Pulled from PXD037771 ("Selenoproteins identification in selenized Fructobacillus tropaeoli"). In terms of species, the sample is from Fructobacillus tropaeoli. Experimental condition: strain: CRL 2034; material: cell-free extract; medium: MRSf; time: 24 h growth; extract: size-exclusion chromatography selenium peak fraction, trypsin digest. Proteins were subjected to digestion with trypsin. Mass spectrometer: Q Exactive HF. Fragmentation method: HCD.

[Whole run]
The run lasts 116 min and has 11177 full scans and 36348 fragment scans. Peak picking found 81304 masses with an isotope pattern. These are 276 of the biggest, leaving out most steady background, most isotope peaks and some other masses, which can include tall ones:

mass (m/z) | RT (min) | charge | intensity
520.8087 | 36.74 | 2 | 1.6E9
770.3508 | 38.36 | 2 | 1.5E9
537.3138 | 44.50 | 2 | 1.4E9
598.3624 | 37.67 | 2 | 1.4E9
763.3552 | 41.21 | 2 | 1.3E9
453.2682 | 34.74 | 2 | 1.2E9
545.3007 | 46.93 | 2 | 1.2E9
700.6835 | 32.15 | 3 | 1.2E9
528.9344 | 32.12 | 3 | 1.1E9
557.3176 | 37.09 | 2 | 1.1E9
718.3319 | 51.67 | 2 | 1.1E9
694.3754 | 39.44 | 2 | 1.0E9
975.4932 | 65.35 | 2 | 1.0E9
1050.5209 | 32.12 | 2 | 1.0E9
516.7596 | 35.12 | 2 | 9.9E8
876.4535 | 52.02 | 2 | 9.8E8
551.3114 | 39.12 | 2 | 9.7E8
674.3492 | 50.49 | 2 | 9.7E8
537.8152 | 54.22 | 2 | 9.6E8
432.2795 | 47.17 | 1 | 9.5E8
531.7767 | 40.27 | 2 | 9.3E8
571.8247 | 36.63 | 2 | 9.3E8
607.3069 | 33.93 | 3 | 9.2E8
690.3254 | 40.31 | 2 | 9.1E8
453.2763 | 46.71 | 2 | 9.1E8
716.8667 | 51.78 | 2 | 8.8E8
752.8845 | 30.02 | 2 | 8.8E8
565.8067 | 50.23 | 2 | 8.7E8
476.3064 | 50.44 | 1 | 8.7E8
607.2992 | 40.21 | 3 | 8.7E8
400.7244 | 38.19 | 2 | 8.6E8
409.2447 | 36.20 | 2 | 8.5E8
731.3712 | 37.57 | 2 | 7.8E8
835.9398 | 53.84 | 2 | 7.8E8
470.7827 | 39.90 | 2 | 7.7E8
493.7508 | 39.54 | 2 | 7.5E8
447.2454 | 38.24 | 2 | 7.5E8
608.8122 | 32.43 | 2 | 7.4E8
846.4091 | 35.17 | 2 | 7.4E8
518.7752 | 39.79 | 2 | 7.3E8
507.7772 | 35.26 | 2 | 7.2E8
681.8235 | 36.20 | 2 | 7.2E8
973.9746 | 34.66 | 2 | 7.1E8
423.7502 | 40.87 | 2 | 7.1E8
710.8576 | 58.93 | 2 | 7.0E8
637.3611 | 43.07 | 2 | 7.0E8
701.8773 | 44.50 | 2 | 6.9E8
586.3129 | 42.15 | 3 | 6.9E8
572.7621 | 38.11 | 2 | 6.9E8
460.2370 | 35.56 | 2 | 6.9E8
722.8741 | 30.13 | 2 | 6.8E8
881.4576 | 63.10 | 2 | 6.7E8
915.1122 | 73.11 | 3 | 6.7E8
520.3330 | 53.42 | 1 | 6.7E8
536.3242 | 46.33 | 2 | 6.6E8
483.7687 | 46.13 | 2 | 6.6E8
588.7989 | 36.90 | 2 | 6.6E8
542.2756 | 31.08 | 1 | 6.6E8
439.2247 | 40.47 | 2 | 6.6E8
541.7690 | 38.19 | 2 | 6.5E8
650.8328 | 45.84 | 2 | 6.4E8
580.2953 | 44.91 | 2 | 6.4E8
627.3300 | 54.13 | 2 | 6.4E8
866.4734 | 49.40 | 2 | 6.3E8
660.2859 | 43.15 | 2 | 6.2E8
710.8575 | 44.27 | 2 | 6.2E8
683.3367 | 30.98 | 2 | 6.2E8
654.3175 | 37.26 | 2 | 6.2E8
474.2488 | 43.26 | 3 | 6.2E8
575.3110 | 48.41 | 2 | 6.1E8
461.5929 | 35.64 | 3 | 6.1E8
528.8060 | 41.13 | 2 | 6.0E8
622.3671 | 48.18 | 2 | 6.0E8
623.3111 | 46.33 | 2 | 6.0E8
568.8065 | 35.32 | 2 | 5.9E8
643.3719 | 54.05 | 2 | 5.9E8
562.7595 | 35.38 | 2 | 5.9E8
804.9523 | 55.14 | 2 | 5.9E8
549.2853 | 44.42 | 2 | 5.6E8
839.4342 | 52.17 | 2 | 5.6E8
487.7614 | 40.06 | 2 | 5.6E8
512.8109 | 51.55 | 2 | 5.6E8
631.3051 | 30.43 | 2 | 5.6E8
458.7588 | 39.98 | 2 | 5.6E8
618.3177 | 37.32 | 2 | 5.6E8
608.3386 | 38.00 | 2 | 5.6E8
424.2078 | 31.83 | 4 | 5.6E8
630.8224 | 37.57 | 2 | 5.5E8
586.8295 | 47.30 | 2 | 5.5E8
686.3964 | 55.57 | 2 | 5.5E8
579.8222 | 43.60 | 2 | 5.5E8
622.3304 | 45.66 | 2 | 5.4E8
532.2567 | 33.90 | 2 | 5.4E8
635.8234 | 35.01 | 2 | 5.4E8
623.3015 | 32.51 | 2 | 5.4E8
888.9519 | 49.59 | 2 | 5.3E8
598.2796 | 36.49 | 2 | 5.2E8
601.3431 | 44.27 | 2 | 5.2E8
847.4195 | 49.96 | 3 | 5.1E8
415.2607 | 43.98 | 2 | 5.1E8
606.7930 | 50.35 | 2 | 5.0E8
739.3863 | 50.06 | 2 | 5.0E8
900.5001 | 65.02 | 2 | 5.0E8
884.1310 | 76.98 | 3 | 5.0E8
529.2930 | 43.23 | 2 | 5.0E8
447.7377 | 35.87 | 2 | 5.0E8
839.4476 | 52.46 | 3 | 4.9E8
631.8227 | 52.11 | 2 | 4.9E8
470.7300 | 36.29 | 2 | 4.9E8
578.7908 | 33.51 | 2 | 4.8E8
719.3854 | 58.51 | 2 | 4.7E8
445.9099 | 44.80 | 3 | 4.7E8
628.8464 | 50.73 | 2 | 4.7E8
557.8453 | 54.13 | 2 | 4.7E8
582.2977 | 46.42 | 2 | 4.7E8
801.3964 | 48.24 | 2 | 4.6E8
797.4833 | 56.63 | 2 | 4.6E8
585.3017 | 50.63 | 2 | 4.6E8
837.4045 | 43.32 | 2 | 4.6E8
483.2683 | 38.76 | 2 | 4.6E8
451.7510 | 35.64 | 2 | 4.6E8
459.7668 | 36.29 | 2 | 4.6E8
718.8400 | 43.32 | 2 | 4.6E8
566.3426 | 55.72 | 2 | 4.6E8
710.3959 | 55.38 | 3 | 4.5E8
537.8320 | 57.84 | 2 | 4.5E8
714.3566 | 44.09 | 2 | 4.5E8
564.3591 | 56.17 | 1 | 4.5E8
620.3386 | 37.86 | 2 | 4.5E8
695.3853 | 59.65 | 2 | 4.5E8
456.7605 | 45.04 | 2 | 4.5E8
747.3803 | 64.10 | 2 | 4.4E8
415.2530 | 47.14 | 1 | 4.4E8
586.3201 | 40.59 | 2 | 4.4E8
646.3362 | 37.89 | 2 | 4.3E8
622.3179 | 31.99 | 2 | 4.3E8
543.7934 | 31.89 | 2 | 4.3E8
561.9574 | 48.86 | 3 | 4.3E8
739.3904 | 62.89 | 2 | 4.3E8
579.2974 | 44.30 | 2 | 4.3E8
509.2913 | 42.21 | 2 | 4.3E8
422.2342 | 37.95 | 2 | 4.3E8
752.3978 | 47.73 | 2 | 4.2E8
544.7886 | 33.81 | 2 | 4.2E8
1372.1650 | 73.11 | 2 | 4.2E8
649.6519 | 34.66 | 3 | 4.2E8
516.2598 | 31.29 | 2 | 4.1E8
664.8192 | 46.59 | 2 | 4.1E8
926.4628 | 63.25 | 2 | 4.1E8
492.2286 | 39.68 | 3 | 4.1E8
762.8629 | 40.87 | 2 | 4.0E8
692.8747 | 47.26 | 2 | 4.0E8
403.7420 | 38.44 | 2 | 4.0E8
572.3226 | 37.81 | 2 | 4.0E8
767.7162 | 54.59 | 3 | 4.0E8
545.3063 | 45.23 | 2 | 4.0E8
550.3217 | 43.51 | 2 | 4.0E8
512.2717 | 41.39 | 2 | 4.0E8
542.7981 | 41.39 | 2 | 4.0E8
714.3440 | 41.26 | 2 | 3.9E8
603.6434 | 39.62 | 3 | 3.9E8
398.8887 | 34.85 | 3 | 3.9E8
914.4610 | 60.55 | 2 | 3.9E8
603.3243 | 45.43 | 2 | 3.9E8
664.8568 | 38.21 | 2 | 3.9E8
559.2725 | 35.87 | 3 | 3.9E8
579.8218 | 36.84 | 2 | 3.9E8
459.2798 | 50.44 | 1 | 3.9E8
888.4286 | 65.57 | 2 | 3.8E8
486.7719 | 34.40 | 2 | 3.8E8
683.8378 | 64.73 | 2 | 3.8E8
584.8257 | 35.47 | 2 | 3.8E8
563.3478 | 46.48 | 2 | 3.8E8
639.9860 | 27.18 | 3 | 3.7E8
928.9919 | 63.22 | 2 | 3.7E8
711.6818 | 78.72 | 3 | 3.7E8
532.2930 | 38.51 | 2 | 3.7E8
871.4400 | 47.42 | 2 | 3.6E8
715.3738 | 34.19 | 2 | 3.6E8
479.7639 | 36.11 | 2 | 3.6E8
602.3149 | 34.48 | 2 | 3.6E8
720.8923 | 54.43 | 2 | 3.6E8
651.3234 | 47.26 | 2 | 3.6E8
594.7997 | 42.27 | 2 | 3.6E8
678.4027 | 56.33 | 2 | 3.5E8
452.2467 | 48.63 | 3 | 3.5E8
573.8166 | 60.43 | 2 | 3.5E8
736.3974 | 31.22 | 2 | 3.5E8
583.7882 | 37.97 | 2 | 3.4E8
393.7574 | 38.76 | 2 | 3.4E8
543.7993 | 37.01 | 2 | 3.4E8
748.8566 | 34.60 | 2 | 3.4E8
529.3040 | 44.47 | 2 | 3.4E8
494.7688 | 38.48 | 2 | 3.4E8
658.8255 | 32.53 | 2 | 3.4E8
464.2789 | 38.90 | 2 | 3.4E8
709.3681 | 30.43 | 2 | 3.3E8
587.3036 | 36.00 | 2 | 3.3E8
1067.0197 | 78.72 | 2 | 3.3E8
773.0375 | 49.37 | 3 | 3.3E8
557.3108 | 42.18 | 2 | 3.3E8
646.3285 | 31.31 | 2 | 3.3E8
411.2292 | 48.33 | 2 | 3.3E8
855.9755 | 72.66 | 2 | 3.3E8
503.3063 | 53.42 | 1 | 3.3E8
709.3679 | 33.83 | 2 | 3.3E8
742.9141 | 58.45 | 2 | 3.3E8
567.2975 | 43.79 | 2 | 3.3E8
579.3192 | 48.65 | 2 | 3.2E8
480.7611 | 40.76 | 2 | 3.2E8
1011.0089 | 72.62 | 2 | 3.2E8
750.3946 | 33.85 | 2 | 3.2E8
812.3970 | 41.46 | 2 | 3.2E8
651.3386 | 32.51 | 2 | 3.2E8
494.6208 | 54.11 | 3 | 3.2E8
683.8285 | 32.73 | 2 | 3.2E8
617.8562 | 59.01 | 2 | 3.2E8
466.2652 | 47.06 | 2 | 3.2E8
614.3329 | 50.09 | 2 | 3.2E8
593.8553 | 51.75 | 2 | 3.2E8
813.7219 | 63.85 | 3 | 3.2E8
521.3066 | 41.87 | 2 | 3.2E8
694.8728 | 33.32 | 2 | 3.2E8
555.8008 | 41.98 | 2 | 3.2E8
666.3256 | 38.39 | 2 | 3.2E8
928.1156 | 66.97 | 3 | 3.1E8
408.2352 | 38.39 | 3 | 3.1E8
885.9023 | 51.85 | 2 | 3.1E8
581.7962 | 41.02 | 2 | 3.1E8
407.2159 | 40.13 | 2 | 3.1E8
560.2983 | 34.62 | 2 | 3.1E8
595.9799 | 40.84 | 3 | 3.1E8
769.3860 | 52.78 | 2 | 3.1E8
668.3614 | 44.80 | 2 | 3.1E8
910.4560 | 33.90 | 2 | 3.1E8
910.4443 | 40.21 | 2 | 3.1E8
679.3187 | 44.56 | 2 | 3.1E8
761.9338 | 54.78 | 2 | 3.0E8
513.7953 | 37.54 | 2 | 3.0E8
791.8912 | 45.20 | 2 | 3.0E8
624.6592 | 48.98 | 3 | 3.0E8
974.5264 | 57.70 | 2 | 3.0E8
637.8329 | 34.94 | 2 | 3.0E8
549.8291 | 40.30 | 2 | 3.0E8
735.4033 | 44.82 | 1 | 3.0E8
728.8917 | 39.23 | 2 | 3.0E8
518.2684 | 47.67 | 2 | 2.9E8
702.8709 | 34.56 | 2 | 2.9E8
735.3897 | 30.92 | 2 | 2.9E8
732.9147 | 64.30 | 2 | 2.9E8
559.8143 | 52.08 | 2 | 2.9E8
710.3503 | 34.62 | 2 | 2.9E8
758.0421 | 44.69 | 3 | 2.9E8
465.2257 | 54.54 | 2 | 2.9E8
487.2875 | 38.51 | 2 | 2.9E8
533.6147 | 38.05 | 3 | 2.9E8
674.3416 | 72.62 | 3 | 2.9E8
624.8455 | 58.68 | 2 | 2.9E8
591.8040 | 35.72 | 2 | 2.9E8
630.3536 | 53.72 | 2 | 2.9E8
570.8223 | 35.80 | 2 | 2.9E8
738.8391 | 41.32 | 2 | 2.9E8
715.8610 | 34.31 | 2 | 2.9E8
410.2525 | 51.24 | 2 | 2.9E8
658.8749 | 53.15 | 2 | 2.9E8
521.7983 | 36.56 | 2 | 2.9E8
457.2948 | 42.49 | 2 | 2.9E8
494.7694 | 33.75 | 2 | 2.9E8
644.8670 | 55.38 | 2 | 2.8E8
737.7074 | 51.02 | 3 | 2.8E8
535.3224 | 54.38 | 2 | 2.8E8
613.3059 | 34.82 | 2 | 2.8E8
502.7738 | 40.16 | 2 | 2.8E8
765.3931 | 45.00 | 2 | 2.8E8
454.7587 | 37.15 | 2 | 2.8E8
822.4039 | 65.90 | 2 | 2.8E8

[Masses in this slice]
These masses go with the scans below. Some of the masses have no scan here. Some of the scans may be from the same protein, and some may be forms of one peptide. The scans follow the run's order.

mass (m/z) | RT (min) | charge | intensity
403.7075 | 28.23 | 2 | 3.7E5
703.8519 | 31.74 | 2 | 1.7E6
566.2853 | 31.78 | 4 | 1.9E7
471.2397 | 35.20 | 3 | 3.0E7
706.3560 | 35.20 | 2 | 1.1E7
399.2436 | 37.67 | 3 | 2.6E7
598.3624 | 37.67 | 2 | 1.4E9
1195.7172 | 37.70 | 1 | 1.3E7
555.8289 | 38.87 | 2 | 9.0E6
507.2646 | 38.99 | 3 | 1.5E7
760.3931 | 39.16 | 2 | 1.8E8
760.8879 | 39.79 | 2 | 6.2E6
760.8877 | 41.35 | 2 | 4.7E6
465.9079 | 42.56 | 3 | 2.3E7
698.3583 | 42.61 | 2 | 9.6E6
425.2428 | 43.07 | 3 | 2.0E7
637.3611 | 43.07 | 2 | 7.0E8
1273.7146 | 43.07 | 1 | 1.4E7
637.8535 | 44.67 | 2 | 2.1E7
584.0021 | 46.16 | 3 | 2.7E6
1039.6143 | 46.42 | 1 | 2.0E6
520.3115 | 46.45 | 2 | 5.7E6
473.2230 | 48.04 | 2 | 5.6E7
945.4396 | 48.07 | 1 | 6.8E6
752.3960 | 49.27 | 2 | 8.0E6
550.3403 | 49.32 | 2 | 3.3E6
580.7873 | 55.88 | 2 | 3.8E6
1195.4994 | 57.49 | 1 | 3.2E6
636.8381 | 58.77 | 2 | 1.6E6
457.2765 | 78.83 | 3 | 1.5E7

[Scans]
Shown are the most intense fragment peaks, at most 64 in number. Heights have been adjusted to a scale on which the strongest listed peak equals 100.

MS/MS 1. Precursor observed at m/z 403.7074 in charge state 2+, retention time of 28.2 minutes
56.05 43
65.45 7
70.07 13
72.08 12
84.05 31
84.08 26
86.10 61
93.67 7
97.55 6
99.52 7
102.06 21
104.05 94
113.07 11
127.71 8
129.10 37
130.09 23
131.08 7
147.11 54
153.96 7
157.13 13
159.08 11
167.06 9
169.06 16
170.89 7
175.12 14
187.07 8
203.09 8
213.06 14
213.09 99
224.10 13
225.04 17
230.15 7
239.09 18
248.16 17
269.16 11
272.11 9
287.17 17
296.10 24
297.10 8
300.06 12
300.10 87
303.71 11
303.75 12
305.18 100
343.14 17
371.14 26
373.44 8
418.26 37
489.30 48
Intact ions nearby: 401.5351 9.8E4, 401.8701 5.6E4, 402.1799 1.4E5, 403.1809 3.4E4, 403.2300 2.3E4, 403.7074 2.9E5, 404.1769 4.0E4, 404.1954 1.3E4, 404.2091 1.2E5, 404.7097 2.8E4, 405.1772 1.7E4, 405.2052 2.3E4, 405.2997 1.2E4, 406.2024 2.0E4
Peak assignments:
ion	m/z
y1	147.11
y2	248.16
y3	305.18
y4	418.26
y5	489.30
b2	187.07
y1-H2O	129.10
y1-NH3	130.09
y2-H2O	230.15
y3-H2O	287.17
b2-H2O	169.06
b3-H2O	300.10
b4-H2O	371.14
a1	102.06
a2	159.08
int. MA	203.09
immonium E-H2O	84.05
immonium K-NH3	84.08
immonium L/I	86.10
immonium M	104.05
Sequence: EGMAIGTK (confidence 99%)

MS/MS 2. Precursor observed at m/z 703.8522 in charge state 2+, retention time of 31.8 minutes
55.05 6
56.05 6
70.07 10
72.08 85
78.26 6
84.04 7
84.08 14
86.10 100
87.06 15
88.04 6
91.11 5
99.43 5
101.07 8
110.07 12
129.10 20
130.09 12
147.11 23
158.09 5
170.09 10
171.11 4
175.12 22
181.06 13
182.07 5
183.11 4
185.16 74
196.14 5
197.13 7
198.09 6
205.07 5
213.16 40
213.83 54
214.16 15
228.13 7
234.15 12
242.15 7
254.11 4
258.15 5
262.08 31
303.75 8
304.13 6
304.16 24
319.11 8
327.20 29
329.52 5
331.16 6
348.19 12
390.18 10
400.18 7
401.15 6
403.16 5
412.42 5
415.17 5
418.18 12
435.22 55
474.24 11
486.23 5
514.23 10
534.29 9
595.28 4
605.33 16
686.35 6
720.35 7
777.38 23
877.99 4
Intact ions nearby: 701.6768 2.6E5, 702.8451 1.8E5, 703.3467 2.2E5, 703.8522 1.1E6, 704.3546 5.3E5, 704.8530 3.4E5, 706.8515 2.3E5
Peak assignments:
ion	m/z
y1	147.11
y2	234.15
y3	348.19
y4	435.22
y5	534.29
y6	605.33
y7	720.35
y8	777.38
b2	213.16
b3	327.20
b4	474.24
y1-H2O	129.10
y1-NH3	130.09
y3-NH3	331.16
b5-NH3	514.23
a2	185.16
int. AV	171.11
int. M[+15.9949]G	205.07
int. LN	228.13
int. AVS	258.15
int. NM[+15.9949]	262.08
int. NM[+15.9949]G	319.11
immonium V	72.08
immonium K-NH3	84.08
immonium L/I	86.10
immonium N	87.06
immonium D	88.04
Sequence: VLNM[+15.9949]GVGDAVSNSK (confidence 99%)

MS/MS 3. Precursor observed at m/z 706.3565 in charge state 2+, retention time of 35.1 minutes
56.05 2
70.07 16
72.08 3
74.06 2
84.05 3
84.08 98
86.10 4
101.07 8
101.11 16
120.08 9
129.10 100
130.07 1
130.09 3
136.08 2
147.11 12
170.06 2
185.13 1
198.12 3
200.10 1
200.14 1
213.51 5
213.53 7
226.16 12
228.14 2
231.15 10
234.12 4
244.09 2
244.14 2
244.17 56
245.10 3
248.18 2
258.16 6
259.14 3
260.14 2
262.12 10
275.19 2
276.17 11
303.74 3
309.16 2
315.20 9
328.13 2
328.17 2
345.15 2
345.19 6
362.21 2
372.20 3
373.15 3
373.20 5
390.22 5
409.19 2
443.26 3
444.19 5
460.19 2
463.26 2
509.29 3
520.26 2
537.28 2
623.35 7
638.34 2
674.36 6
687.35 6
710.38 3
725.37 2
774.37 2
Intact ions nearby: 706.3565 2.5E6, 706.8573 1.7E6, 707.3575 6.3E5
Peak assignments:
ion	m/z
y1	147.11
y2	244.17
y3	315.20
y4	443.26
y6	687.35
y7	774.37
b2	276.17
b3	390.22
b4	537.28
b5	638.34
b6	725.37
y1-H2O	129.10
y1-NH3	130.09
y2-H2O	226.16
y6-CH4SO	623.35
y7-CH4SO	710.38
b2-H2O	258.16
b2-NH3	259.14
b3-H2O	372.20
b4-NH3	520.26
a1	101.11
a2	248.18
a3	362.21
a4	509.29
precursor-CH4SO 2+	674.36
int. FNF	409.19
int. PM[+15.9949]QA	444.19
int. SPM[+15.9949]Q	460.19
immonium P	70.07
immonium T	74.06
immonium Q-NH3	84.05
immonium K-NH3	84.08
immonium Q	101.07
immonium F	120.08
Sequence: KFNFTSPM[+15.9949]QAPK (confidence 99%)

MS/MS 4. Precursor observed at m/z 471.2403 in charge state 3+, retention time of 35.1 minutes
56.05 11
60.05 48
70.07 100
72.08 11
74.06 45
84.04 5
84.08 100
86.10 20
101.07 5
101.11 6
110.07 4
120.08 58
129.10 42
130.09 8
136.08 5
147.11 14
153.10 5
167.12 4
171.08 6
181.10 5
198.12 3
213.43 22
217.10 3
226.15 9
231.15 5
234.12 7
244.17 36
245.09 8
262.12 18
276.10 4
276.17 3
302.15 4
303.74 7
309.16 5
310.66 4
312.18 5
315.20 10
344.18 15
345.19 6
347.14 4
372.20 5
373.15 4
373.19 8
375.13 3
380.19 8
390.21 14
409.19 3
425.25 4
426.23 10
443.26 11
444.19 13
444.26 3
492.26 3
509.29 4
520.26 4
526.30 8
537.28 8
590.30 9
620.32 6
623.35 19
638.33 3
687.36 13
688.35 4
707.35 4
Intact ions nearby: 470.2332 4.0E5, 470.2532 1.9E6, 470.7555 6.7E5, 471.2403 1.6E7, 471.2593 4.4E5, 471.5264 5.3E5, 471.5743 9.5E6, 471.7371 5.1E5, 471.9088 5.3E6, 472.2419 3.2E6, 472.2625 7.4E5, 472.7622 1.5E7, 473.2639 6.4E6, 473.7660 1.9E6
The same neutral mass as scan 3, at another charge and at about the same time. Recurring here: that scan's b3, b4, b5, y1, y2, y3, y4 and y6.
Peak assignments:
ion	m/z
y1	147.11
y1 2+	74.06
y2	244.17
y3	315.20
y4	443.26
y5	590.30
y6	687.36
y6 2+	344.18
b2	276.17
b3	390.21
b4	537.28
b5	638.33
y1-H2O	129.10
y1-NH3	130.09
y2-H2O	226.15
y4-H2O	425.25
y4-NH3	426.23
y5-CH4SO	526.30
y6-CH4SO	623.35
y6-CH4SO 2+	312.18
b3-H2O	372.20
b3-NH3	373.19
b4-NH3	520.26
b5-H2O	620.32
b5-H2O 2+	310.66
b6-H2O	707.35
a1	101.11
a4	509.29
int. FN-CO	234.12
int. PM[+15.9949]	245.09
int. FN	262.12
int. M[+15.9949]Q	276.10
int. M[+15.9949]QA	347.14
int. FNF	409.19
int. PM[+15.9949]QA	444.19
immonium S	60.05
immonium P	70.07
immonium Q-NH3	84.04
immonium K-NH3	84.08
immonium Q	101.07
immonium F	120.08
Sequence: KFNFTSPM[+15.9949]QAPK (confidence 99%)

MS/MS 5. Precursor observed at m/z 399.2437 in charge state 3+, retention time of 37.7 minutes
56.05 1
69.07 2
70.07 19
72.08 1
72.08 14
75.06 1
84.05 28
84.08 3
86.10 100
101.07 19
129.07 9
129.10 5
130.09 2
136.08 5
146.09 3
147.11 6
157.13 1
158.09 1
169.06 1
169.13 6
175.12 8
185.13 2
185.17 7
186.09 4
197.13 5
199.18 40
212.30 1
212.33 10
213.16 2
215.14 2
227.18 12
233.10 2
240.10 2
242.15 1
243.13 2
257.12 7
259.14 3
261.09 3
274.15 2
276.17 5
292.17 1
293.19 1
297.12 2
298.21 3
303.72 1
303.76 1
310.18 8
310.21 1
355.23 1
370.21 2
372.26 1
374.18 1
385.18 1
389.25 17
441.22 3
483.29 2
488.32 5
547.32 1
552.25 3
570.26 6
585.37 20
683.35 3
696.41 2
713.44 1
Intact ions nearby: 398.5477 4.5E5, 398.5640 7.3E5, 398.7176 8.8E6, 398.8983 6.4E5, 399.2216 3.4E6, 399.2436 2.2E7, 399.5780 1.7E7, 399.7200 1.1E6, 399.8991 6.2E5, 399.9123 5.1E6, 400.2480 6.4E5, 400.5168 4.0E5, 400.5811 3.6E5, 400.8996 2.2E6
Peak assignments:
ion	m/z
y1	175.12
y2	276.17
y3	389.25
y4	488.32
y5	585.37
y5 2+	293.19
y6	713.44
b2	227.18
b3	298.21
b4	355.23
b5	483.29
y1-NH3	158.09
y2-NH3	259.14
y6-NH3	696.41
a2	199.18
int. AG	129.07
int. IA-CO	157.13
int. PV-CO	169.13
int. IA	185.13
int. VI-CO	185.17
int. GQ	186.09
int. PV	197.13
int. VI	213.16
int. IT	215.14
int. IAG	242.15
int. QQ	257.12
int. PVI	310.21
int. IAGQ	370.21
int. AGQQ	385.18
immonium P	70.07
immonium V	72.08
immonium Q-NH3	84.05
immonium L/I	86.10
immonium Q	101.07
Sequence: LIAGQQPVITR (confidence 99%)

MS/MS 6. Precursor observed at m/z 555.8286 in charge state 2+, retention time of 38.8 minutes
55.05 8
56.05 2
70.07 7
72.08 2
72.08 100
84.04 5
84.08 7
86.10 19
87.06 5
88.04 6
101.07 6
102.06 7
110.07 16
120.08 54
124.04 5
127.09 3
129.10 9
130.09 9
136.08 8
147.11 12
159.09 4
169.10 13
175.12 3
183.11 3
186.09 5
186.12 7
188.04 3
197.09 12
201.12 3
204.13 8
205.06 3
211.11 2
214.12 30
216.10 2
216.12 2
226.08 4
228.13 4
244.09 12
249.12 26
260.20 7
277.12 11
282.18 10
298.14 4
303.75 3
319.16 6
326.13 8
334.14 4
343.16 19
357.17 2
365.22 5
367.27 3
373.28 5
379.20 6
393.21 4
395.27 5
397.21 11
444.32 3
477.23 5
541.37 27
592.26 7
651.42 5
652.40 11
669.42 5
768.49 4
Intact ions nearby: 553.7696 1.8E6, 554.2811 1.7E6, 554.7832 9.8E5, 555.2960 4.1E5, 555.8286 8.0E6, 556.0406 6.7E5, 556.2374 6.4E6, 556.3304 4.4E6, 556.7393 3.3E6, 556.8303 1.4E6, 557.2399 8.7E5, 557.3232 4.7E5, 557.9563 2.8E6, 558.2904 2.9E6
Peak assignments:
ion	m/z
y1	147.11
y2	260.20
y3	373.28
y4	444.32
y5	541.37
y6	669.42
y7	768.49
b2	214.12
b3	343.16
y1-H2O	129.10
y1-NH3	130.09
y6-NH3	652.40
b2-NH3	197.09
b3-NH3	326.13
a2	186.12
int. PA	169.10
int. NE-CO	216.10
int. NE-H2O	226.08
int. VQ	228.13
int. NE	244.09
int. PAL	282.18
int. EVQ	357.17
int. PALI	395.27
immonium P	70.07
immonium V	72.08
immonium E-H2O	84.04
immonium K-NH3	84.08
immonium L/I	86.10
immonium N	87.06
immonium Q	101.07
immonium E	102.06
Sequence: VNEVQPALIK (confidence 99%)

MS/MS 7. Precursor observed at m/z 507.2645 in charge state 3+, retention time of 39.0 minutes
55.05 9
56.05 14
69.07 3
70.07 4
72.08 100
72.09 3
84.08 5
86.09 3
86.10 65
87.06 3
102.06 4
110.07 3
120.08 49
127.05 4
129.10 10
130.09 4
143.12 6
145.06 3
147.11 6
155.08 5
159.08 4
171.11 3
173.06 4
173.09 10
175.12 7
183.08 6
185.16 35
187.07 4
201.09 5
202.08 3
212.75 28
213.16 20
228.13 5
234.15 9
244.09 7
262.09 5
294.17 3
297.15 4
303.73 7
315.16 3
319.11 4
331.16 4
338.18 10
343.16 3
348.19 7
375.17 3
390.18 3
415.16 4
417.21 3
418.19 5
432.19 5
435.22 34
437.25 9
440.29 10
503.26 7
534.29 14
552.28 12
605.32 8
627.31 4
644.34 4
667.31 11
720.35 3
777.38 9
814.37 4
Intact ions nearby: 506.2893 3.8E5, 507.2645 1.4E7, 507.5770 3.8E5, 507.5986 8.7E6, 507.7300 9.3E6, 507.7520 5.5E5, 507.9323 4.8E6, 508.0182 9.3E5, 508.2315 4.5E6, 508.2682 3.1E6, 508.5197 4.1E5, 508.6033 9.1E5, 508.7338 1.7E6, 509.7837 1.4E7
Relative to scan 2, this peptide measures about 113.08 Da heavier. Recurring here: that scan's y1, y2, y3, y4, y5, y6, y7 and y8. Moved by the same mass: that scan's b3 to 440.29 (b4 here).
Peak assignments:
ion	m/z
y1	147.11
y2	234.15
y3	348.19
y4	435.22
y5	534.29
y6	605.32
y7	720.35
y8	777.38
b2	213.16
b4	440.29
b6	644.34
y1-H2O	129.10
y1-NH3	130.09
y3-NH3	331.16
y4-H2O	417.21
y4-NH3	418.19
b6-NH3	627.31
a2	185.16
int. AV-CO	143.12
int. GD-CO	145.06
int. DA-CO	159.08
int. AV	171.11
int. GD	173.06
int. DA	187.07
int. SN	202.08
int. LN	228.13
int. GDA	244.09
int. NM[+15.9949]	262.09
int. NM[+15.9949]G	319.11
int. VGDA	343.16
int. LNM[+15.9949]	375.17
int. LNM[+15.9949]G	432.19
immonium V	72.08
immonium K-NH3	84.08
immonium L/I	86.10
immonium N	87.06
Sequence: IVLNM[+15.9949]GVGDAVSNSK (confidence 99%)
Apparently also in the isolation window: EAFDDVYR/2 at m/z 507.73, with y1 175.12, b2 201.09, y2 338.18, y3 437.25, y4 552.28, y5 667.31, y6 814.37

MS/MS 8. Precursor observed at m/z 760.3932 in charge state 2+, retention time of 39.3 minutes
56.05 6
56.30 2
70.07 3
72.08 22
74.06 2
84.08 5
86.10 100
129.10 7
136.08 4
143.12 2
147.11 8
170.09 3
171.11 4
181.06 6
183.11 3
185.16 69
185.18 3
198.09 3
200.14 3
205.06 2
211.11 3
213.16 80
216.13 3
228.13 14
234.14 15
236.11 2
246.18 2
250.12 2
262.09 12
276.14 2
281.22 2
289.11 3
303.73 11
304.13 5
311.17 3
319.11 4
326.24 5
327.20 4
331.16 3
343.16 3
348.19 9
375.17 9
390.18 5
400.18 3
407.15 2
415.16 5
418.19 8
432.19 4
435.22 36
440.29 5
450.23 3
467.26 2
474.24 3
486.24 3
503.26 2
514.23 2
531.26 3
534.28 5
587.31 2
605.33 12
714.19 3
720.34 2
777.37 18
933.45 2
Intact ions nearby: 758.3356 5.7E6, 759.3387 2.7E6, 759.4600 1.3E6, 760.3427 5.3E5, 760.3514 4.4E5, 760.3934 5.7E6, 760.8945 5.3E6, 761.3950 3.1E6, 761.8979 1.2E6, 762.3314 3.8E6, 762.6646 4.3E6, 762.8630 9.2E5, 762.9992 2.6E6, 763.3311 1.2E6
Same neutral mass as scan 7, in a different charge state and at about the same time. Recurring here: scan 7's y1, y2, y3, y4, y5, y6, y7 and y8.
Peak assignments:
ion	m/z
y1	147.11
y2	234.14
y3	348.19
y4	435.22
y5	534.28
y6	605.33
y7	720.34
y8	777.37
y10	933.45
b2	213.16
b3	326.24
b4	440.29
b5	587.31
y1-H2O	129.10
y2-H2O	216.13
y3-NH3	331.16
a2	185.16
int. AV-CO	143.12
int. AV	171.11
int. LN-CO	200.14
int. M[+15.9949]G	205.06
int. LN	228.13
int. NM[+15.9949]	262.09
int. SNS	289.11
int. M[+15.9949]GV	304.13
int. NM[+15.9949]G	319.11
int. VLN	327.20
int. VGDA	343.16
int. LNM[+15.9949]	375.17
int. LNM[+15.9949]G	432.19
int. VLNM[+15.9949]	474.24
immonium V	72.08
immonium K-NH3	84.08
immonium L/I	86.10
Sequence: IVLNM[+15.9949]GVGDAVSNSK (confidence 99%)

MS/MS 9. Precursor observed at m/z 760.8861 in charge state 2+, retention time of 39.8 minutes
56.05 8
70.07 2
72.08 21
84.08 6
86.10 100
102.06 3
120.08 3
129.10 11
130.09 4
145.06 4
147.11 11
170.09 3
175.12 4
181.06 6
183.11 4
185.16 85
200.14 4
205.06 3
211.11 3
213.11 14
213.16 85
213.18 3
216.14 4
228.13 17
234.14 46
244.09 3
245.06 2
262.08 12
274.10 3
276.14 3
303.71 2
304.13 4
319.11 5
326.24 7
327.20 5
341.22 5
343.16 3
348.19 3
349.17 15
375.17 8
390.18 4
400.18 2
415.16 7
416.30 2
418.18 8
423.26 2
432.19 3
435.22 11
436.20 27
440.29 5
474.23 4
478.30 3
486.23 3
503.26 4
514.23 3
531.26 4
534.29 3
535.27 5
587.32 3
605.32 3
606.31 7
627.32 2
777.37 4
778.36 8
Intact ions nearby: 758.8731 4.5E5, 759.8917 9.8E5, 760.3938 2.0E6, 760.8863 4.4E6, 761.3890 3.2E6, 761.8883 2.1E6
Compared with scan 8, the neutral mass is about 0.99 Da heavier. Recurring here: that scan's b2, b3, b4, b5, y1 and y2. Moved by the same mass: scan 8's y3 to 349.17, y4 to 436.20, y5 to 535.27, y6 to 606.31, y8 to 778.36.
Peak assignments:
ion	m/z
y1	147.11
y2	234.14
y3	349.17
y4	436.20
y5	535.27
y6	606.31
y8	778.36
b2	213.16
b3	326.24
b4	440.29
b5	587.32
y1-H2O	129.10
y1-NH3	130.09
y2-H2O	216.14
b4-NH3	423.26
b6-NH3	627.32
a2	185.16
int. LN-CO	200.14
int. M[+15.9949]G	205.06
int. LN	228.13
int. GDA	244.09
int. NM[+15.9949]	262.08
int. M[+15.9949]GV	304.13
int. NM[+15.9949]G	319.11
int. VLN	327.20
int. VGDA	343.16
int. LNM[+15.9949]	375.17
int. LNM[+15.9949]G	432.19
int. VLNM[+15.9949]	474.23
immonium V	72.08
immonium K-NH3	84.08
immonium L/I	86.10
Sequence: IVLNM[+15.9949]GVGDAVSN[+0.9840]SK (confidence 99%)

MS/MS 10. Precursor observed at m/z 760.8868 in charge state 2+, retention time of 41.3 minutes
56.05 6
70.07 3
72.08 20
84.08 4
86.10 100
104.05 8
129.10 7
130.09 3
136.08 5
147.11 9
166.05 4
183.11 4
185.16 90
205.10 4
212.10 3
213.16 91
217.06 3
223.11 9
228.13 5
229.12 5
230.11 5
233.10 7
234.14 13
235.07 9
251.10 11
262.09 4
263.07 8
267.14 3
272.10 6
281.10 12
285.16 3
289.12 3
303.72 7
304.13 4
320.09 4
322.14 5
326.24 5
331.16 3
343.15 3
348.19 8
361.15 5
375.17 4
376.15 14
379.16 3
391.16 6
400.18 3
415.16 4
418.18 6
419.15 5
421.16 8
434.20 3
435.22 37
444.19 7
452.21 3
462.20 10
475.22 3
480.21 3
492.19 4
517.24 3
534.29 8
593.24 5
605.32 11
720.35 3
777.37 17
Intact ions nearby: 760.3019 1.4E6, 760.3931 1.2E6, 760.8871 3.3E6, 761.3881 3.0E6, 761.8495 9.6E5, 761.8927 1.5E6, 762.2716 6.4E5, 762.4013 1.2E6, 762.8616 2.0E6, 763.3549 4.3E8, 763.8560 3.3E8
The same precursor as scan 9. A modification may sit on another residue here, which would move the fragments between the two sites. Recurring here: that scan's b2, b3, y1 and y2.
Peak assignments:
ion	m/z
y1	147.11
y2	234.14
y3	348.19
y4	435.22
y5	534.29
y6	605.32
y7	720.35
y8	777.37
b2	213.16
b3	326.24
y1-H2O	129.10
y1-NH3	130.09
y3-NH3	331.16
a2	185.16
int. LN[+0.9840]	229.12
int. N[+0.9840]M[+15.9949]-CO	235.07
int. N[+0.9840]M[+15.9949]	263.07
int. SNS	289.12
int. M[+15.9949]GV	304.13
int. N[+0.9840]M[+15.9949]G	320.09
int. M[+15.9949]GVG	361.15
int. LN[+0.9840]M[+15.9949]	376.15
int. VLN[+0.9840]M[+15.9949]	475.22
immonium V	72.08
immonium K-NH3	84.08
immonium L/I	86.10
immonium M	104.05
Sequence: IVLN[+0.9840]M[+15.9949]GVGDAVSNSK (confidence 95%)

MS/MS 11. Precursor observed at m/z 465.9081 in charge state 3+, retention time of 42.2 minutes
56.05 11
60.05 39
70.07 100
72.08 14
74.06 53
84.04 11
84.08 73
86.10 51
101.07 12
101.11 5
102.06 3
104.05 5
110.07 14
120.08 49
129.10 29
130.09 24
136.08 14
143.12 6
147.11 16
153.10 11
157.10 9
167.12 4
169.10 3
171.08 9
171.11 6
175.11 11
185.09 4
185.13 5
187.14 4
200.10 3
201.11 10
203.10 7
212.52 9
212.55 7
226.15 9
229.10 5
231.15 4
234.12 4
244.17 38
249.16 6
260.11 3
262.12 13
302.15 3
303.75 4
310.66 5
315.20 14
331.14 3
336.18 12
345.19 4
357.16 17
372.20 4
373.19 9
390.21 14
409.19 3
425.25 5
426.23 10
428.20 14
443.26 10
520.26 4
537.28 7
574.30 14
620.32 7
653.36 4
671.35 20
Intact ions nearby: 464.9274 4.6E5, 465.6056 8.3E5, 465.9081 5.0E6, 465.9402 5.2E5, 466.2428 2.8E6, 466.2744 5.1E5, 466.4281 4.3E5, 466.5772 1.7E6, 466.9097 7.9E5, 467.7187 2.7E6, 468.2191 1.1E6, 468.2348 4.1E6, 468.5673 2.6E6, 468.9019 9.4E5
Against scan 3, the neutral mass is about 16.00 Da lighter. The peaks in common include scan 3's b3, b4, y1, y2, y3 and y4. Shifted by that mass: scan 3's y6 to 671.35.
Peak assignments:
ion	m/z
y1	147.11
y1 2+	74.06
y2	244.17
y3	315.20
y4	443.26
y5	574.30
y6	671.35
y6 2+	336.18
b3	390.21
b4	537.28
y1-H2O	129.10
y1-NH3	130.09
y2-H2O	226.15
y4-H2O	425.25
y4-NH3	426.23
b3-H2O	372.20
b3-NH3	373.19
b4-NH3	520.26
b5-H2O	620.32
b5-H2O 2+	310.66
a1	101.11
int. SP-CO	157.10
int. AP	169.10
int. SP	185.09
int. QA	200.10
int. PM-CO	201.11
int. PM	229.10
int. FN-CO	234.12
int. MQ	260.11
int. FN	262.12
int. MQA	331.14
int. PMQ	357.16
int. FNF	409.19
int. PMQA	428.20
immonium S	60.05
immonium P	70.07
immonium Q-NH3	84.04
immonium K-NH3	84.08
immonium Q	101.07
immonium M	104.05
immonium F	120.08
Sequence: KFNFTSPMQAPK (confidence 99%)

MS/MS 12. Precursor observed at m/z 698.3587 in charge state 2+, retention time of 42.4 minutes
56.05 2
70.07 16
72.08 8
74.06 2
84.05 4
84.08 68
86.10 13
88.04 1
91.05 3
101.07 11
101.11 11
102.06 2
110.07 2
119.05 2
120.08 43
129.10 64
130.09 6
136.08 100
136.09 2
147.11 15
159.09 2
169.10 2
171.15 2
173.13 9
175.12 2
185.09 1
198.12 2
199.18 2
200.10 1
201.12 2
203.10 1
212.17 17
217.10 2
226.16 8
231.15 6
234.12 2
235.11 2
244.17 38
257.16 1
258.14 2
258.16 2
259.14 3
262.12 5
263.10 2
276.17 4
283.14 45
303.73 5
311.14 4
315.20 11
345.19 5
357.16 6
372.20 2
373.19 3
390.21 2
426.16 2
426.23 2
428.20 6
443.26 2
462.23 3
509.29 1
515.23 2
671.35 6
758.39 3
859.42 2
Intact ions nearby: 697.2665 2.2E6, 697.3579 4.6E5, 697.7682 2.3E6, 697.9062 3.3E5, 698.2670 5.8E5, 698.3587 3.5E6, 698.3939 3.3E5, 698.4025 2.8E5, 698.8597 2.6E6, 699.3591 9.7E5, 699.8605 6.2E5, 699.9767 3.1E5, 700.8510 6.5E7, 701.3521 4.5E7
The same neutral mass as scan 11, at another charge and at about the same time. Shared peaks include scan 11's b3, y1, y2, y3, y4 and y6.
Peak assignments:
ion	m/z
y1	147.11
y2	244.17
y3	315.20
y4	443.26
y6	671.35
y7	758.39
b2	276.17
b3	390.21
y1-H2O	129.10
y1-NH3	130.09
y2-H2O	226.16
y4-NH3	426.23
b2-H2O	258.16
b2-NH3	259.14
b3-H2O	372.20
b3-NH3	373.19
a1	101.11
int. PMQ	357.16
int. PMQA	428.20
immonium P	70.07
immonium T	74.06
immonium Q-NH3	84.05
immonium K-NH3	84.08
immonium Q	101.07
immonium F	120.08
Sequence: KFNFTSPMQAPK (confidence 99%)

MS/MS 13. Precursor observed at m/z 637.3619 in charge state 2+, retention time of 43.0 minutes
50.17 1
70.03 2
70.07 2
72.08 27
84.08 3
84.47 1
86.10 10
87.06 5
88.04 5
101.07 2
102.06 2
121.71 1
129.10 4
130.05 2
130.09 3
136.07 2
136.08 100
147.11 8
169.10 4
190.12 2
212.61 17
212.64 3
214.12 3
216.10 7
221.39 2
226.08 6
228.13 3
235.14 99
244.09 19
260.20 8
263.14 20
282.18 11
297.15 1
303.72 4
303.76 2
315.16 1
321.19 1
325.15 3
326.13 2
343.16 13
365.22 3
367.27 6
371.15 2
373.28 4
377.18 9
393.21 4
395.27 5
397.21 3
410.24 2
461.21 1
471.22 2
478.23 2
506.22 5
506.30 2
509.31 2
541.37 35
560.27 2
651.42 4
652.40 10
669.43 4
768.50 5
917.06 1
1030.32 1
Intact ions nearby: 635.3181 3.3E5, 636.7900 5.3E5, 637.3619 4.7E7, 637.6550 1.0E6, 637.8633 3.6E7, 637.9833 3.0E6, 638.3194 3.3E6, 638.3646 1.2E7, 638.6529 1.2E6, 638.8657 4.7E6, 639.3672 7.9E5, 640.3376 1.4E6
Relative to scan 6, this peptide measures about 163.07 Da heavier. The peaks in common include scan 6's y1, y2, y3, y5, y6 and y7. Shifted by that mass: that scan's b2 to 377.18 (b3 here), b3 to 506.22 (b4 here).
Peak assignments:
ion	m/z
y1	147.11
y2	260.20
y3	373.28
y5	541.37
y6	669.43
y7	768.50
y9 2+	506.30
b2	263.14
b3	377.18
b4	506.22
y1-H2O	129.10
y1-NH3	130.09
y6-NH3	652.40
a2	235.14
a4	478.23
int. PA	169.10
int. VN	214.12
int. NE-CO	216.10
int. NE-H2O	226.08
int. VQ	228.13
int. NE	244.09
int. PAL	282.18
int. QPA	297.15
int. VNE-H2O	325.15
int. VNE	343.16
int. PALI	395.27
int. QPAL	410.24
int. NEVQ	471.22
immonium P	70.07
immonium V	72.08
immonium K-NH3	84.08
immonium L/I	86.10
immonium N	87.06
immonium Q	101.07
immonium E	102.06
immonium Y	136.08
Sequence: YVNEVQPALIK (confidence 99%)

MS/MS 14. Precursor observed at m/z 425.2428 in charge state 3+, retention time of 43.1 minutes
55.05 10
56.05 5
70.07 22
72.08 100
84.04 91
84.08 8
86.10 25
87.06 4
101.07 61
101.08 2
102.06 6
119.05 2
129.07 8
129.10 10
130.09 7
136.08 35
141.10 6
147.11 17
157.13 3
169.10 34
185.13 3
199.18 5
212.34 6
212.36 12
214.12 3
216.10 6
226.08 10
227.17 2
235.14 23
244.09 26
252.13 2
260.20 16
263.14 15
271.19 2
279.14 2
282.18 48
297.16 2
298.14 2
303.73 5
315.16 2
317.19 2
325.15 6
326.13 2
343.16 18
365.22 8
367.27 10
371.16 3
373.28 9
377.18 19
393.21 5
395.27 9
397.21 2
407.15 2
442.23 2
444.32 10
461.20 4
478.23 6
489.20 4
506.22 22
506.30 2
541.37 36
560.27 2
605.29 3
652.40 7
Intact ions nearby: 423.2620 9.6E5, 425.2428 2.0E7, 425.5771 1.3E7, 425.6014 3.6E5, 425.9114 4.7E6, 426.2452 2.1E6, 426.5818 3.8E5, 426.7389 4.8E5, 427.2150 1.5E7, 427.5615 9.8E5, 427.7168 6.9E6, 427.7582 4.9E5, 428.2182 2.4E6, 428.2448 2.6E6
Same neutral mass as scan 13, at another charge and at about the same time. Shared peaks include that scan's b2, b3, b4, y1, y2, y3 and y5.
Peak assignments:
ion	m/z
y1	147.11
y2	260.20
y3	373.28
y4	444.32
y5	541.37
y5 2+	271.19
b2	263.14
b3	377.18
b4	506.22
b5	605.29
y1-H2O	129.10
y1-NH3	130.09
y6-NH3	652.40
b4-NH3	489.20
a2	235.14
int. PA-CO	141.10
int. AL-CO	157.13
int. PA	169.10
int. AL	185.13
int. LI-CO	199.18
int. VN	214.12
int. NE-CO	216.10
int. NE-H2O	226.08
int. LI	227.17
int. NE	244.09
int. PAL	282.18
int. QPA	297.16
int. VNE-H2O	325.15
int. VNE	343.16
int. PALI	395.27
int. VNEV	442.23
immonium P	70.07
immonium V	72.08
immonium E-H2O	84.04
immonium K-NH3	84.08
immonium L/I	86.10
immonium N	87.06
immonium Q	101.07
immonium E	102.06
immonium Y	136.08
Sequence: YVNEVQPALIK (confidence 99%)

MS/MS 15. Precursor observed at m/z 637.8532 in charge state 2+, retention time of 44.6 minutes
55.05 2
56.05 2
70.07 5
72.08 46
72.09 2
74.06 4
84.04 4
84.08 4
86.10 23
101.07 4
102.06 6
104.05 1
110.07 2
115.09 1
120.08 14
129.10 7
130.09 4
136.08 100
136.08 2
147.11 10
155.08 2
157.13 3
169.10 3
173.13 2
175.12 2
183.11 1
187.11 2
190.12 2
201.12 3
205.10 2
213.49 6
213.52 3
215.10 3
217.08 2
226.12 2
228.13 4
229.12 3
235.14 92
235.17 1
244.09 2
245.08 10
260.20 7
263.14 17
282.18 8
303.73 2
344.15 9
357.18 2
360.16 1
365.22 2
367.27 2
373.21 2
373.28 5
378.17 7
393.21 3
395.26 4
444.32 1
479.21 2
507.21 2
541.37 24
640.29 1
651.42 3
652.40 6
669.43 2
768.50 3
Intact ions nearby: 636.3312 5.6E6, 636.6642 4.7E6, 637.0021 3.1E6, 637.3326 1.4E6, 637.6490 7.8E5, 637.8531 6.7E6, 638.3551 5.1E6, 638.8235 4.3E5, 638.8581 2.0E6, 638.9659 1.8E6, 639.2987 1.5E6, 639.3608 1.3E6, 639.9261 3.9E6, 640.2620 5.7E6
Compared with scan 13, this peptide measures about 0.98 Da heavier. Shared peaks include scan 13's b2, y1, y2, y3, y5, y6 and y7. Shifted by that mass: that scan's b3 to 378.17, b4 to 507.21.
Peak assignments:
ion	m/z
y1	147.11
y2	260.20
y3	373.28
y4	444.32
y5	541.37
y6	669.43
y7	768.50
b2	263.14
b3	378.17
b4	507.21
y1-H2O	129.10
y1-NH3	130.09
y6-NH3	652.40
b3-H2O	360.16
a2	235.14
a4	479.21
int. PA	169.10
int. VN[+0.9840]-CO	187.11
int. EV-CO	201.12
int. VN[+0.9840]	215.10
int. N[+0.9840]E-CO	217.08
int. QP	226.12
int. VQ	228.13
int. EV	229.12
int. N[+0.9840]E	245.08
int. PAL	282.18
int. VN[+0.9840]E	344.15
int. EVQ	357.18
int. PALI	395.26
immonium P	70.07
immonium V	72.08
immonium E-H2O	84.04
immonium K-NH3	84.08
immonium L/I	86.10
immonium Q	101.07
immonium E	102.06
immonium Y	136.08
Sequence: YVN[+0.9840]EVQPALIK (confidence 99%)

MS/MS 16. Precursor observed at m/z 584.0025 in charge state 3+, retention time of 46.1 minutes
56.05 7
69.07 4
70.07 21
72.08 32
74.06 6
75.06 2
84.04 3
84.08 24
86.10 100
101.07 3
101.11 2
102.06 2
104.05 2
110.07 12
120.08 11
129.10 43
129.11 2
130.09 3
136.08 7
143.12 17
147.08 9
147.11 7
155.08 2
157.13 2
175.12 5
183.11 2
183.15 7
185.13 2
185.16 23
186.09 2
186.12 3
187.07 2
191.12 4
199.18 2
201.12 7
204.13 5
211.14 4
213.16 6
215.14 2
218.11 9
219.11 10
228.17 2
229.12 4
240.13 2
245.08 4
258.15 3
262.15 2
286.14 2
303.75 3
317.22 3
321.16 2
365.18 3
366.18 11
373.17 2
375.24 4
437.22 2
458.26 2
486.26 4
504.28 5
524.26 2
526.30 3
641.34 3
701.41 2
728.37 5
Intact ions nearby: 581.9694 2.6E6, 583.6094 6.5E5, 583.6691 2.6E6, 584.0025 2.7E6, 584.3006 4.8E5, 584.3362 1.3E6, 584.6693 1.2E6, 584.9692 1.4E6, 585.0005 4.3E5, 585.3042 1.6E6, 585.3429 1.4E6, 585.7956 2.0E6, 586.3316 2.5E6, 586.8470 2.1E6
Peak assignments:
ion	m/z
y1	175.12
y2	262.15
y3	375.24
y4	504.28
y5	641.34
y6	728.37
y9 2+	526.30
b2	213.16
a2	185.16
int. LS-H2O	183.11
int. LP-CO	183.15
int. LS	201.12
int. LP	211.14
int. VK	228.17
int. DL	229.12
int. KE-H2O	240.13
int. ED	245.08
int. KE	258.15
int. KED	373.17
int. KEDL	486.26
immonium P	70.07
immonium V	72.08
immonium E-H2O	84.04
immonium K-NH3	84.08
immonium L/I	86.10
immonium K	101.11
immonium E	102.06
immonium H	110.07
immonium R	129.11
Sequence: IVKEDLPILSHEISR at M+1 (confidence 80%)

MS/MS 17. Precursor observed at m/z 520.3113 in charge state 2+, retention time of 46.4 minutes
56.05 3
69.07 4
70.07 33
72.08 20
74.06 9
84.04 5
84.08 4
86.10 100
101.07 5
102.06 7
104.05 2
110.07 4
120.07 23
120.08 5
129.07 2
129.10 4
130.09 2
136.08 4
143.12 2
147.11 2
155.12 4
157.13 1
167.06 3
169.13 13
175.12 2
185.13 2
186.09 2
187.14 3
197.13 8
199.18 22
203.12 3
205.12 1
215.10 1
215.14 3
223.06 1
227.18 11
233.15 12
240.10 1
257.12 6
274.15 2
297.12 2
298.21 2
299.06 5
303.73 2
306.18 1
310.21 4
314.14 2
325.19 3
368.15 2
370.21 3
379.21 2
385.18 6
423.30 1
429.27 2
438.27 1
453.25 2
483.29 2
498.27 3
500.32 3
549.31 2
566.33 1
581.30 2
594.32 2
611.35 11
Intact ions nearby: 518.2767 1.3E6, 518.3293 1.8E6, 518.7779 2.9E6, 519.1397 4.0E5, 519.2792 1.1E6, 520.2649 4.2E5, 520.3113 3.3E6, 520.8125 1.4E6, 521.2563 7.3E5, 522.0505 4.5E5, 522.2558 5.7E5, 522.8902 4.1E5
Against scan 5, this peptide measures about 156.10 Da lighter. Shared peaks include that scan's b2, b3 and b5. Moved by the same mass: that scan's y2 to 120.07 (y1 here), y3 to 233.15 (y2 here), y5 to 429.27 (y4 here).
Peak assignments:
ion	m/z
y1	120.07
y2	233.15
y4	429.27
b2	227.18
b3	298.21
b5	483.29
b6	611.35
y1-H2O	102.06
y2-H2O	215.14
b6-NH3	594.32
a2	199.18
int. AG	129.07
int. IA-CO	157.13
int. PV-CO	169.13
int. IA	185.13
int. GQ	186.09
int. PV	197.13
int. QQ	257.12
int. PVI	310.21
int. GQQ	314.14
int. QPV	325.19
int. IAGQ	370.21
int. AGQQ	385.18
int. QPVI	438.27
int. QQPV	453.25
immonium P	70.07
immonium V	72.08
immonium T	74.06
immonium Q-NH3	84.04
immonium L/I	86.10
immonium Q	101.07
Sequence: LIAGQQPVIT (confidence 99%)

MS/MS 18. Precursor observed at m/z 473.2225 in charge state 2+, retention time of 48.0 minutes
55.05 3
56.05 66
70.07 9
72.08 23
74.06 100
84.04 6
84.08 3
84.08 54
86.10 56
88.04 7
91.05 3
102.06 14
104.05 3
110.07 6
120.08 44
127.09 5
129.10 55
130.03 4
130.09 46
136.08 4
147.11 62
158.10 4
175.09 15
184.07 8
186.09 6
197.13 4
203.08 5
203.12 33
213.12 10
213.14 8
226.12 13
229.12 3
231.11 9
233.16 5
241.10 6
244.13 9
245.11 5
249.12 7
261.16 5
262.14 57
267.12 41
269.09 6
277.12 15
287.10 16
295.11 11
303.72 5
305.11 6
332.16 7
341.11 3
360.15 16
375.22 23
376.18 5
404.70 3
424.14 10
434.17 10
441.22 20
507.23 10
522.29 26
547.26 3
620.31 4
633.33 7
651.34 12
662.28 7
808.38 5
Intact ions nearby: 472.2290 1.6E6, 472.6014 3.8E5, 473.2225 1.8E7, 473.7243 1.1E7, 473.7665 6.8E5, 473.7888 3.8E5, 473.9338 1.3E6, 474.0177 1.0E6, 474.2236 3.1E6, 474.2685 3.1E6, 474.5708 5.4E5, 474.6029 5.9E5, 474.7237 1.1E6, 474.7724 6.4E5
Peak assignments:
ion	m/z
y1	147.11
y2	262.14
y3	375.22
y4	522.29
y5	651.34
b2	295.11
y1-H2O	129.10
y1-NH3	130.09
y2-H2O	244.13
y2-NH3	245.11
y5-H2O	633.33
b2-CH4SO	231.11
b3-CH4SO	360.15
b4-CH4SO	507.23
b5-CH4SO	620.31
a2	267.12
precursor-CH4SO 2+	441.22
int. FLD	376.18
immonium E-H2O	84.04
immonium K-NH3	84.08
immonium L/I	86.10
immonium D	88.04
immonium E	102.06
immonium M	104.05
immonium F	120.08
Sequence: M[+15.9949]FEFLDK (confidence 99%)

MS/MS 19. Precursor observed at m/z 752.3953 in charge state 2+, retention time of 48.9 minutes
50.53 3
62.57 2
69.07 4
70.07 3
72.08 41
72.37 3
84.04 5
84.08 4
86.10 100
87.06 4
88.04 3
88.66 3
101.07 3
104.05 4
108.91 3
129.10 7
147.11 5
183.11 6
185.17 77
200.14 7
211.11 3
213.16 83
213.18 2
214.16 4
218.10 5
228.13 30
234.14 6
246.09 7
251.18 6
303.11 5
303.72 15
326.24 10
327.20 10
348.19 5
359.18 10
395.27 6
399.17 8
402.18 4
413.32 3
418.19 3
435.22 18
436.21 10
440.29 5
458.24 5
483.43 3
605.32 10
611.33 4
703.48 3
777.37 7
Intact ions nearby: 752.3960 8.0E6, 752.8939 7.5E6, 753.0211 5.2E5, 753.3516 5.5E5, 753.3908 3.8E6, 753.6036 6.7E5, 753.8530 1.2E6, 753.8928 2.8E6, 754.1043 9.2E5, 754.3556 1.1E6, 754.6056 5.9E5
Compared with scan 7, the neutral mass is about 16.00 Da lighter. Shared peaks include scan 7's b2, b4, y1, y2, y3, y4, y6 and y8.
Peak assignments:
ion	m/z
y1	147.11
y2	234.14
y3	348.19
y4	435.22
y6	605.32
y8	777.37
b2	213.16
b3	326.24
b4	440.29
y1-H2O	129.10
y4-NH3	418.19
b6-NH3	611.33
a2	185.17
int. LN-CO	200.14
int. NM-CO	218.10
int. LN	228.13
int. NM	246.09
int. NMG	303.11
int. VLN	327.20
int. LNM	359.18
int. VLNM	458.24
immonium V	72.08
immonium K-NH3	84.08
immonium L/I	86.10
immonium N	87.06
immonium D	88.04
immonium M	104.05
Sequence: IVLNMGVGDAVSNSK (confidence 99%)

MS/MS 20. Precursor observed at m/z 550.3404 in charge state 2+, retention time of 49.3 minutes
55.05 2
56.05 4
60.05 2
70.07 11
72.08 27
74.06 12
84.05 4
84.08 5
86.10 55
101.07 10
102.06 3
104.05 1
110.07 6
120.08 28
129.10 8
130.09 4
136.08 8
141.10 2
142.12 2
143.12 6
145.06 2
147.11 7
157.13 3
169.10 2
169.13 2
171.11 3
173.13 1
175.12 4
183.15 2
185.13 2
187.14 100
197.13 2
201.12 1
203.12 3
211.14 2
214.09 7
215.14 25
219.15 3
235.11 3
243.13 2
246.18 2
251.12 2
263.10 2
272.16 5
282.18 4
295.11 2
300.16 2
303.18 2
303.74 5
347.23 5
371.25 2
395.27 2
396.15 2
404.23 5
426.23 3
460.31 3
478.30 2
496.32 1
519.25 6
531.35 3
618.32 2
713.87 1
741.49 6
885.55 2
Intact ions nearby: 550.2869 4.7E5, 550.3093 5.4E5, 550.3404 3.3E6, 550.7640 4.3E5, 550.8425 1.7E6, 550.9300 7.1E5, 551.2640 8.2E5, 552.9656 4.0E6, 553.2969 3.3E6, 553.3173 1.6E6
Peak assignments:
ion	m/z
y1	147.11
y2	246.18
y3	347.23
y4	460.31
y5	531.35
y7	741.49
y7 2+	371.25
y9	885.55
b2	215.14
b3	272.16
y1-H2O	129.10
y1-NH3	130.09
b2-H2O	197.13
a1	74.06
a2	187.14
int. LG-CO	143.12
int. GS	145.06
int. IA-CO	157.13
int. LG	171.11
int. TV-CO	173.13
int. PI-CO	183.15
int. IA	185.13
int. TV	201.12
int. PI	211.14
int. PIA	282.18
int. PIAL	395.27
immonium S	60.05
immonium P	70.07
immonium V	72.08
immonium K-NH3	84.08
immonium L/I	86.10
Sequence: TLGSPIALTVK (confidence 99%)

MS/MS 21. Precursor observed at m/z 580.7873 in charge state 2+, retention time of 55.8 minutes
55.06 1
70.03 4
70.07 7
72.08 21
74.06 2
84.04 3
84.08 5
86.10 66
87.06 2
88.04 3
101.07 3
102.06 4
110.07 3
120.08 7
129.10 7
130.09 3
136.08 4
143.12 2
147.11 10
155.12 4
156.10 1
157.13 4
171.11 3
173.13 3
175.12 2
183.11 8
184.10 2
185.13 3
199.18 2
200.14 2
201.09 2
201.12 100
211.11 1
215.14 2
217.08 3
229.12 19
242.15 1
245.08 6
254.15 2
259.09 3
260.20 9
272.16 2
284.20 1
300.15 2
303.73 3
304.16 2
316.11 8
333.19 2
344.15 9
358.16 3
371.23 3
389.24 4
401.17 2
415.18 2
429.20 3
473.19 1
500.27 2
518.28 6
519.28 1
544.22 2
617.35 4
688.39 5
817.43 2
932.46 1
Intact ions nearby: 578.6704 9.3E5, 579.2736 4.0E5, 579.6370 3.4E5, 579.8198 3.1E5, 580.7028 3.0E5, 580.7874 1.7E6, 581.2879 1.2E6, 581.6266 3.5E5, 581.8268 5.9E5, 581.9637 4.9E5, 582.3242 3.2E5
Peak assignments:
ion	m/z
y1	147.11
y2	260.20
y3	389.24
y4	518.28
y5	617.35
y6	688.39
y7	817.43
y8	932.46
b2	229.12
b3	344.15
b4	473.19
b5	544.22
y1-H2O	129.10
y1-NH3	130.09
y3-H2O	371.23
b2-H2O	211.11
a1	88.04
a2	201.12
int. AV-CO	143.12
int. AV	171.11
int. EA	201.09
int. DE-CO	217.08
int. DE	245.08
int. EE	259.09
int. EAV	300.15
int. DEA	316.11
int. LDE	358.16
int. DEAV	415.18
int. LDEA	429.20
immonium V	72.08
immonium E-H2O	84.04
immonium K-NH3	84.08
immonium L/I	86.10
immonium E	102.06
Sequence: N[+0.9840]LDEAVEELK (confidence 99%)

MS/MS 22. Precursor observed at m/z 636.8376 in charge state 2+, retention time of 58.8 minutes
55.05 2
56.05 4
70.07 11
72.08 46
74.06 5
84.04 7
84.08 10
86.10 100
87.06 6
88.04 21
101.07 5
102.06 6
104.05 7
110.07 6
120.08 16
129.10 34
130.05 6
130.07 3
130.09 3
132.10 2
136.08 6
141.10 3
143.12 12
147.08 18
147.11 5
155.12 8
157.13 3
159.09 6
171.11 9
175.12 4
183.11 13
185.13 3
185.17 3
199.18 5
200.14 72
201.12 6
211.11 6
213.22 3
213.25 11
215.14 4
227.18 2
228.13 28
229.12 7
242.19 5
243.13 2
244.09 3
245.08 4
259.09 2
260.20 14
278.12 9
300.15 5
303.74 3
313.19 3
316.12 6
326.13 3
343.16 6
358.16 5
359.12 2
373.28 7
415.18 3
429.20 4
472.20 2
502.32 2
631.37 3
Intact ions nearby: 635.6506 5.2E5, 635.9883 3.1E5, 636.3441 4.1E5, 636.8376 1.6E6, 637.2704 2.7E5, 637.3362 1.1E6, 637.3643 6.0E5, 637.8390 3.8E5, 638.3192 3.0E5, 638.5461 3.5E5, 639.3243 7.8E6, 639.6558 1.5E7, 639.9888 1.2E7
Peak assignments:
ion	m/z
y1	132.10
y2	260.20
y3	373.28
y4	502.32
y5	631.37
b2	228.13
b3	343.16
b4	472.20
y2-H2O	242.19
b2-NH3	211.11
b3-NH3	326.13
a1	87.06
a2	200.14
int. AV-CO	143.12
int. AV	171.11
int. LD-CO	201.12
int. EL-CO	215.14
int. LD	229.12
int. EL	243.13
int. DE	245.08
int. EE	259.09
int. EAV	300.15
int. DEA	316.12
int. LDE	358.16
int. DEAV	415.18
int. LDEA	429.20
immonium V	72.08
immonium E-H2O	84.04
immonium K-NH3	84.08
immonium L/I	86.10
immonium D	88.04
immonium E	102.06
Sequence: NLDEAVEELKL (confidence 95%)

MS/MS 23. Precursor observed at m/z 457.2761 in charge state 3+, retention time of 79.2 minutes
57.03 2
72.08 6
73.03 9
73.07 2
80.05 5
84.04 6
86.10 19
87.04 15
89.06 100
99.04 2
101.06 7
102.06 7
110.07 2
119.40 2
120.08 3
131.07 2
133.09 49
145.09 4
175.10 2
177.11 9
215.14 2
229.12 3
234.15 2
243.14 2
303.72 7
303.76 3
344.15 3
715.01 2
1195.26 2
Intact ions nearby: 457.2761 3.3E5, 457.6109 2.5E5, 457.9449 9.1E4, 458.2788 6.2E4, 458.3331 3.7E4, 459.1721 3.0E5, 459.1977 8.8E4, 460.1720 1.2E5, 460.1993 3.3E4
Peak assignments: none
Sequence: not identified

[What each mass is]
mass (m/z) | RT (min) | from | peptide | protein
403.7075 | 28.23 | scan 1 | EGMAIGTK | rplE
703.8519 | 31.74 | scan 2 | VLNM[+15.9949]GVGDAVSNSK | rplE
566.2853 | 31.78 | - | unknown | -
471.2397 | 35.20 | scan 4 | KFNFTSPM[+15.9949]QAPK | rplE
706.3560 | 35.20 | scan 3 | KFNFTSPM[+15.9949]QAPK | rplE
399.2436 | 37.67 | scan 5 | LIAGQQPVITR | rplE
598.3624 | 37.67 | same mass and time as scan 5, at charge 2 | LIAGQQPVITR | rplE
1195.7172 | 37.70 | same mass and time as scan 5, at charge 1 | LIAGQQPVITR | rplE
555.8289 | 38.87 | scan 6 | VNEVQPALIK | rplE
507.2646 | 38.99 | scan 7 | IVLNM[+15.9949]GVGDAVSNSK | rplE
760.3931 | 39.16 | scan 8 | IVLNM[+15.9949]GVGDAVSNSK | rplE
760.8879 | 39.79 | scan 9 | IVLNM[+15.9949]GVGDAVSN[+0.9840]SK | rplE
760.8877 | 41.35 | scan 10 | IVLN[+0.9840]M[+15.9949]GVGDAVSNSK | rplE
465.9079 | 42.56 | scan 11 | KFNFTSPMQAPK | rplE
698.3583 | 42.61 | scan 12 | KFNFTSPMQAPK | rplE
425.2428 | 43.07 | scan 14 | YVNEVQPALIK | rplE
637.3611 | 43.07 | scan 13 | YVNEVQPALIK | rplE
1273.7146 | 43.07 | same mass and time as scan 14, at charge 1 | YVNEVQPALIK | rplE
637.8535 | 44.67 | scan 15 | YVN[+0.9840]EVQPALIK | rplE
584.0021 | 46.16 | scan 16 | IVKEDLPILSHEISR at M+1 (uncertain) | thrS, if the peptide is right
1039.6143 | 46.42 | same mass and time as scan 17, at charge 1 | LIAGQQPVIT | rplE
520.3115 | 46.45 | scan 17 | LIAGQQPVIT | rplE
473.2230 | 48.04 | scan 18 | M[+15.9949]FEFLDK | rplE
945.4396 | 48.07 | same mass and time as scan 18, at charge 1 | M[+15.9949]FEFLDK | rplE
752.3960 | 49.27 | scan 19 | IVLNMGVGDAVSNSK | rplE
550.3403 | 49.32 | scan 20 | TLGSPIALTVK | aroC
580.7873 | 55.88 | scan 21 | N[+0.9840]LDEAVEELK | rplE
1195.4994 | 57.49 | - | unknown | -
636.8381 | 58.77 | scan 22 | NLDEAVEELKL | rplE
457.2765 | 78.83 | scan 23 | unknown | -

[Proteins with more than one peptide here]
- Scans 1, 2, 3, 4, 5, 6, 7, 8, 9, 10, 11, 12, 13, 14, 15, 17, 18, 19, 21 and 22: 11 peptides of Large ribosomal subunit protein uL5 (rplE, A0A3F3HBK9). These scans cover residues 9-31, 35-70, 82-89 and 97-103 of its 180 residues.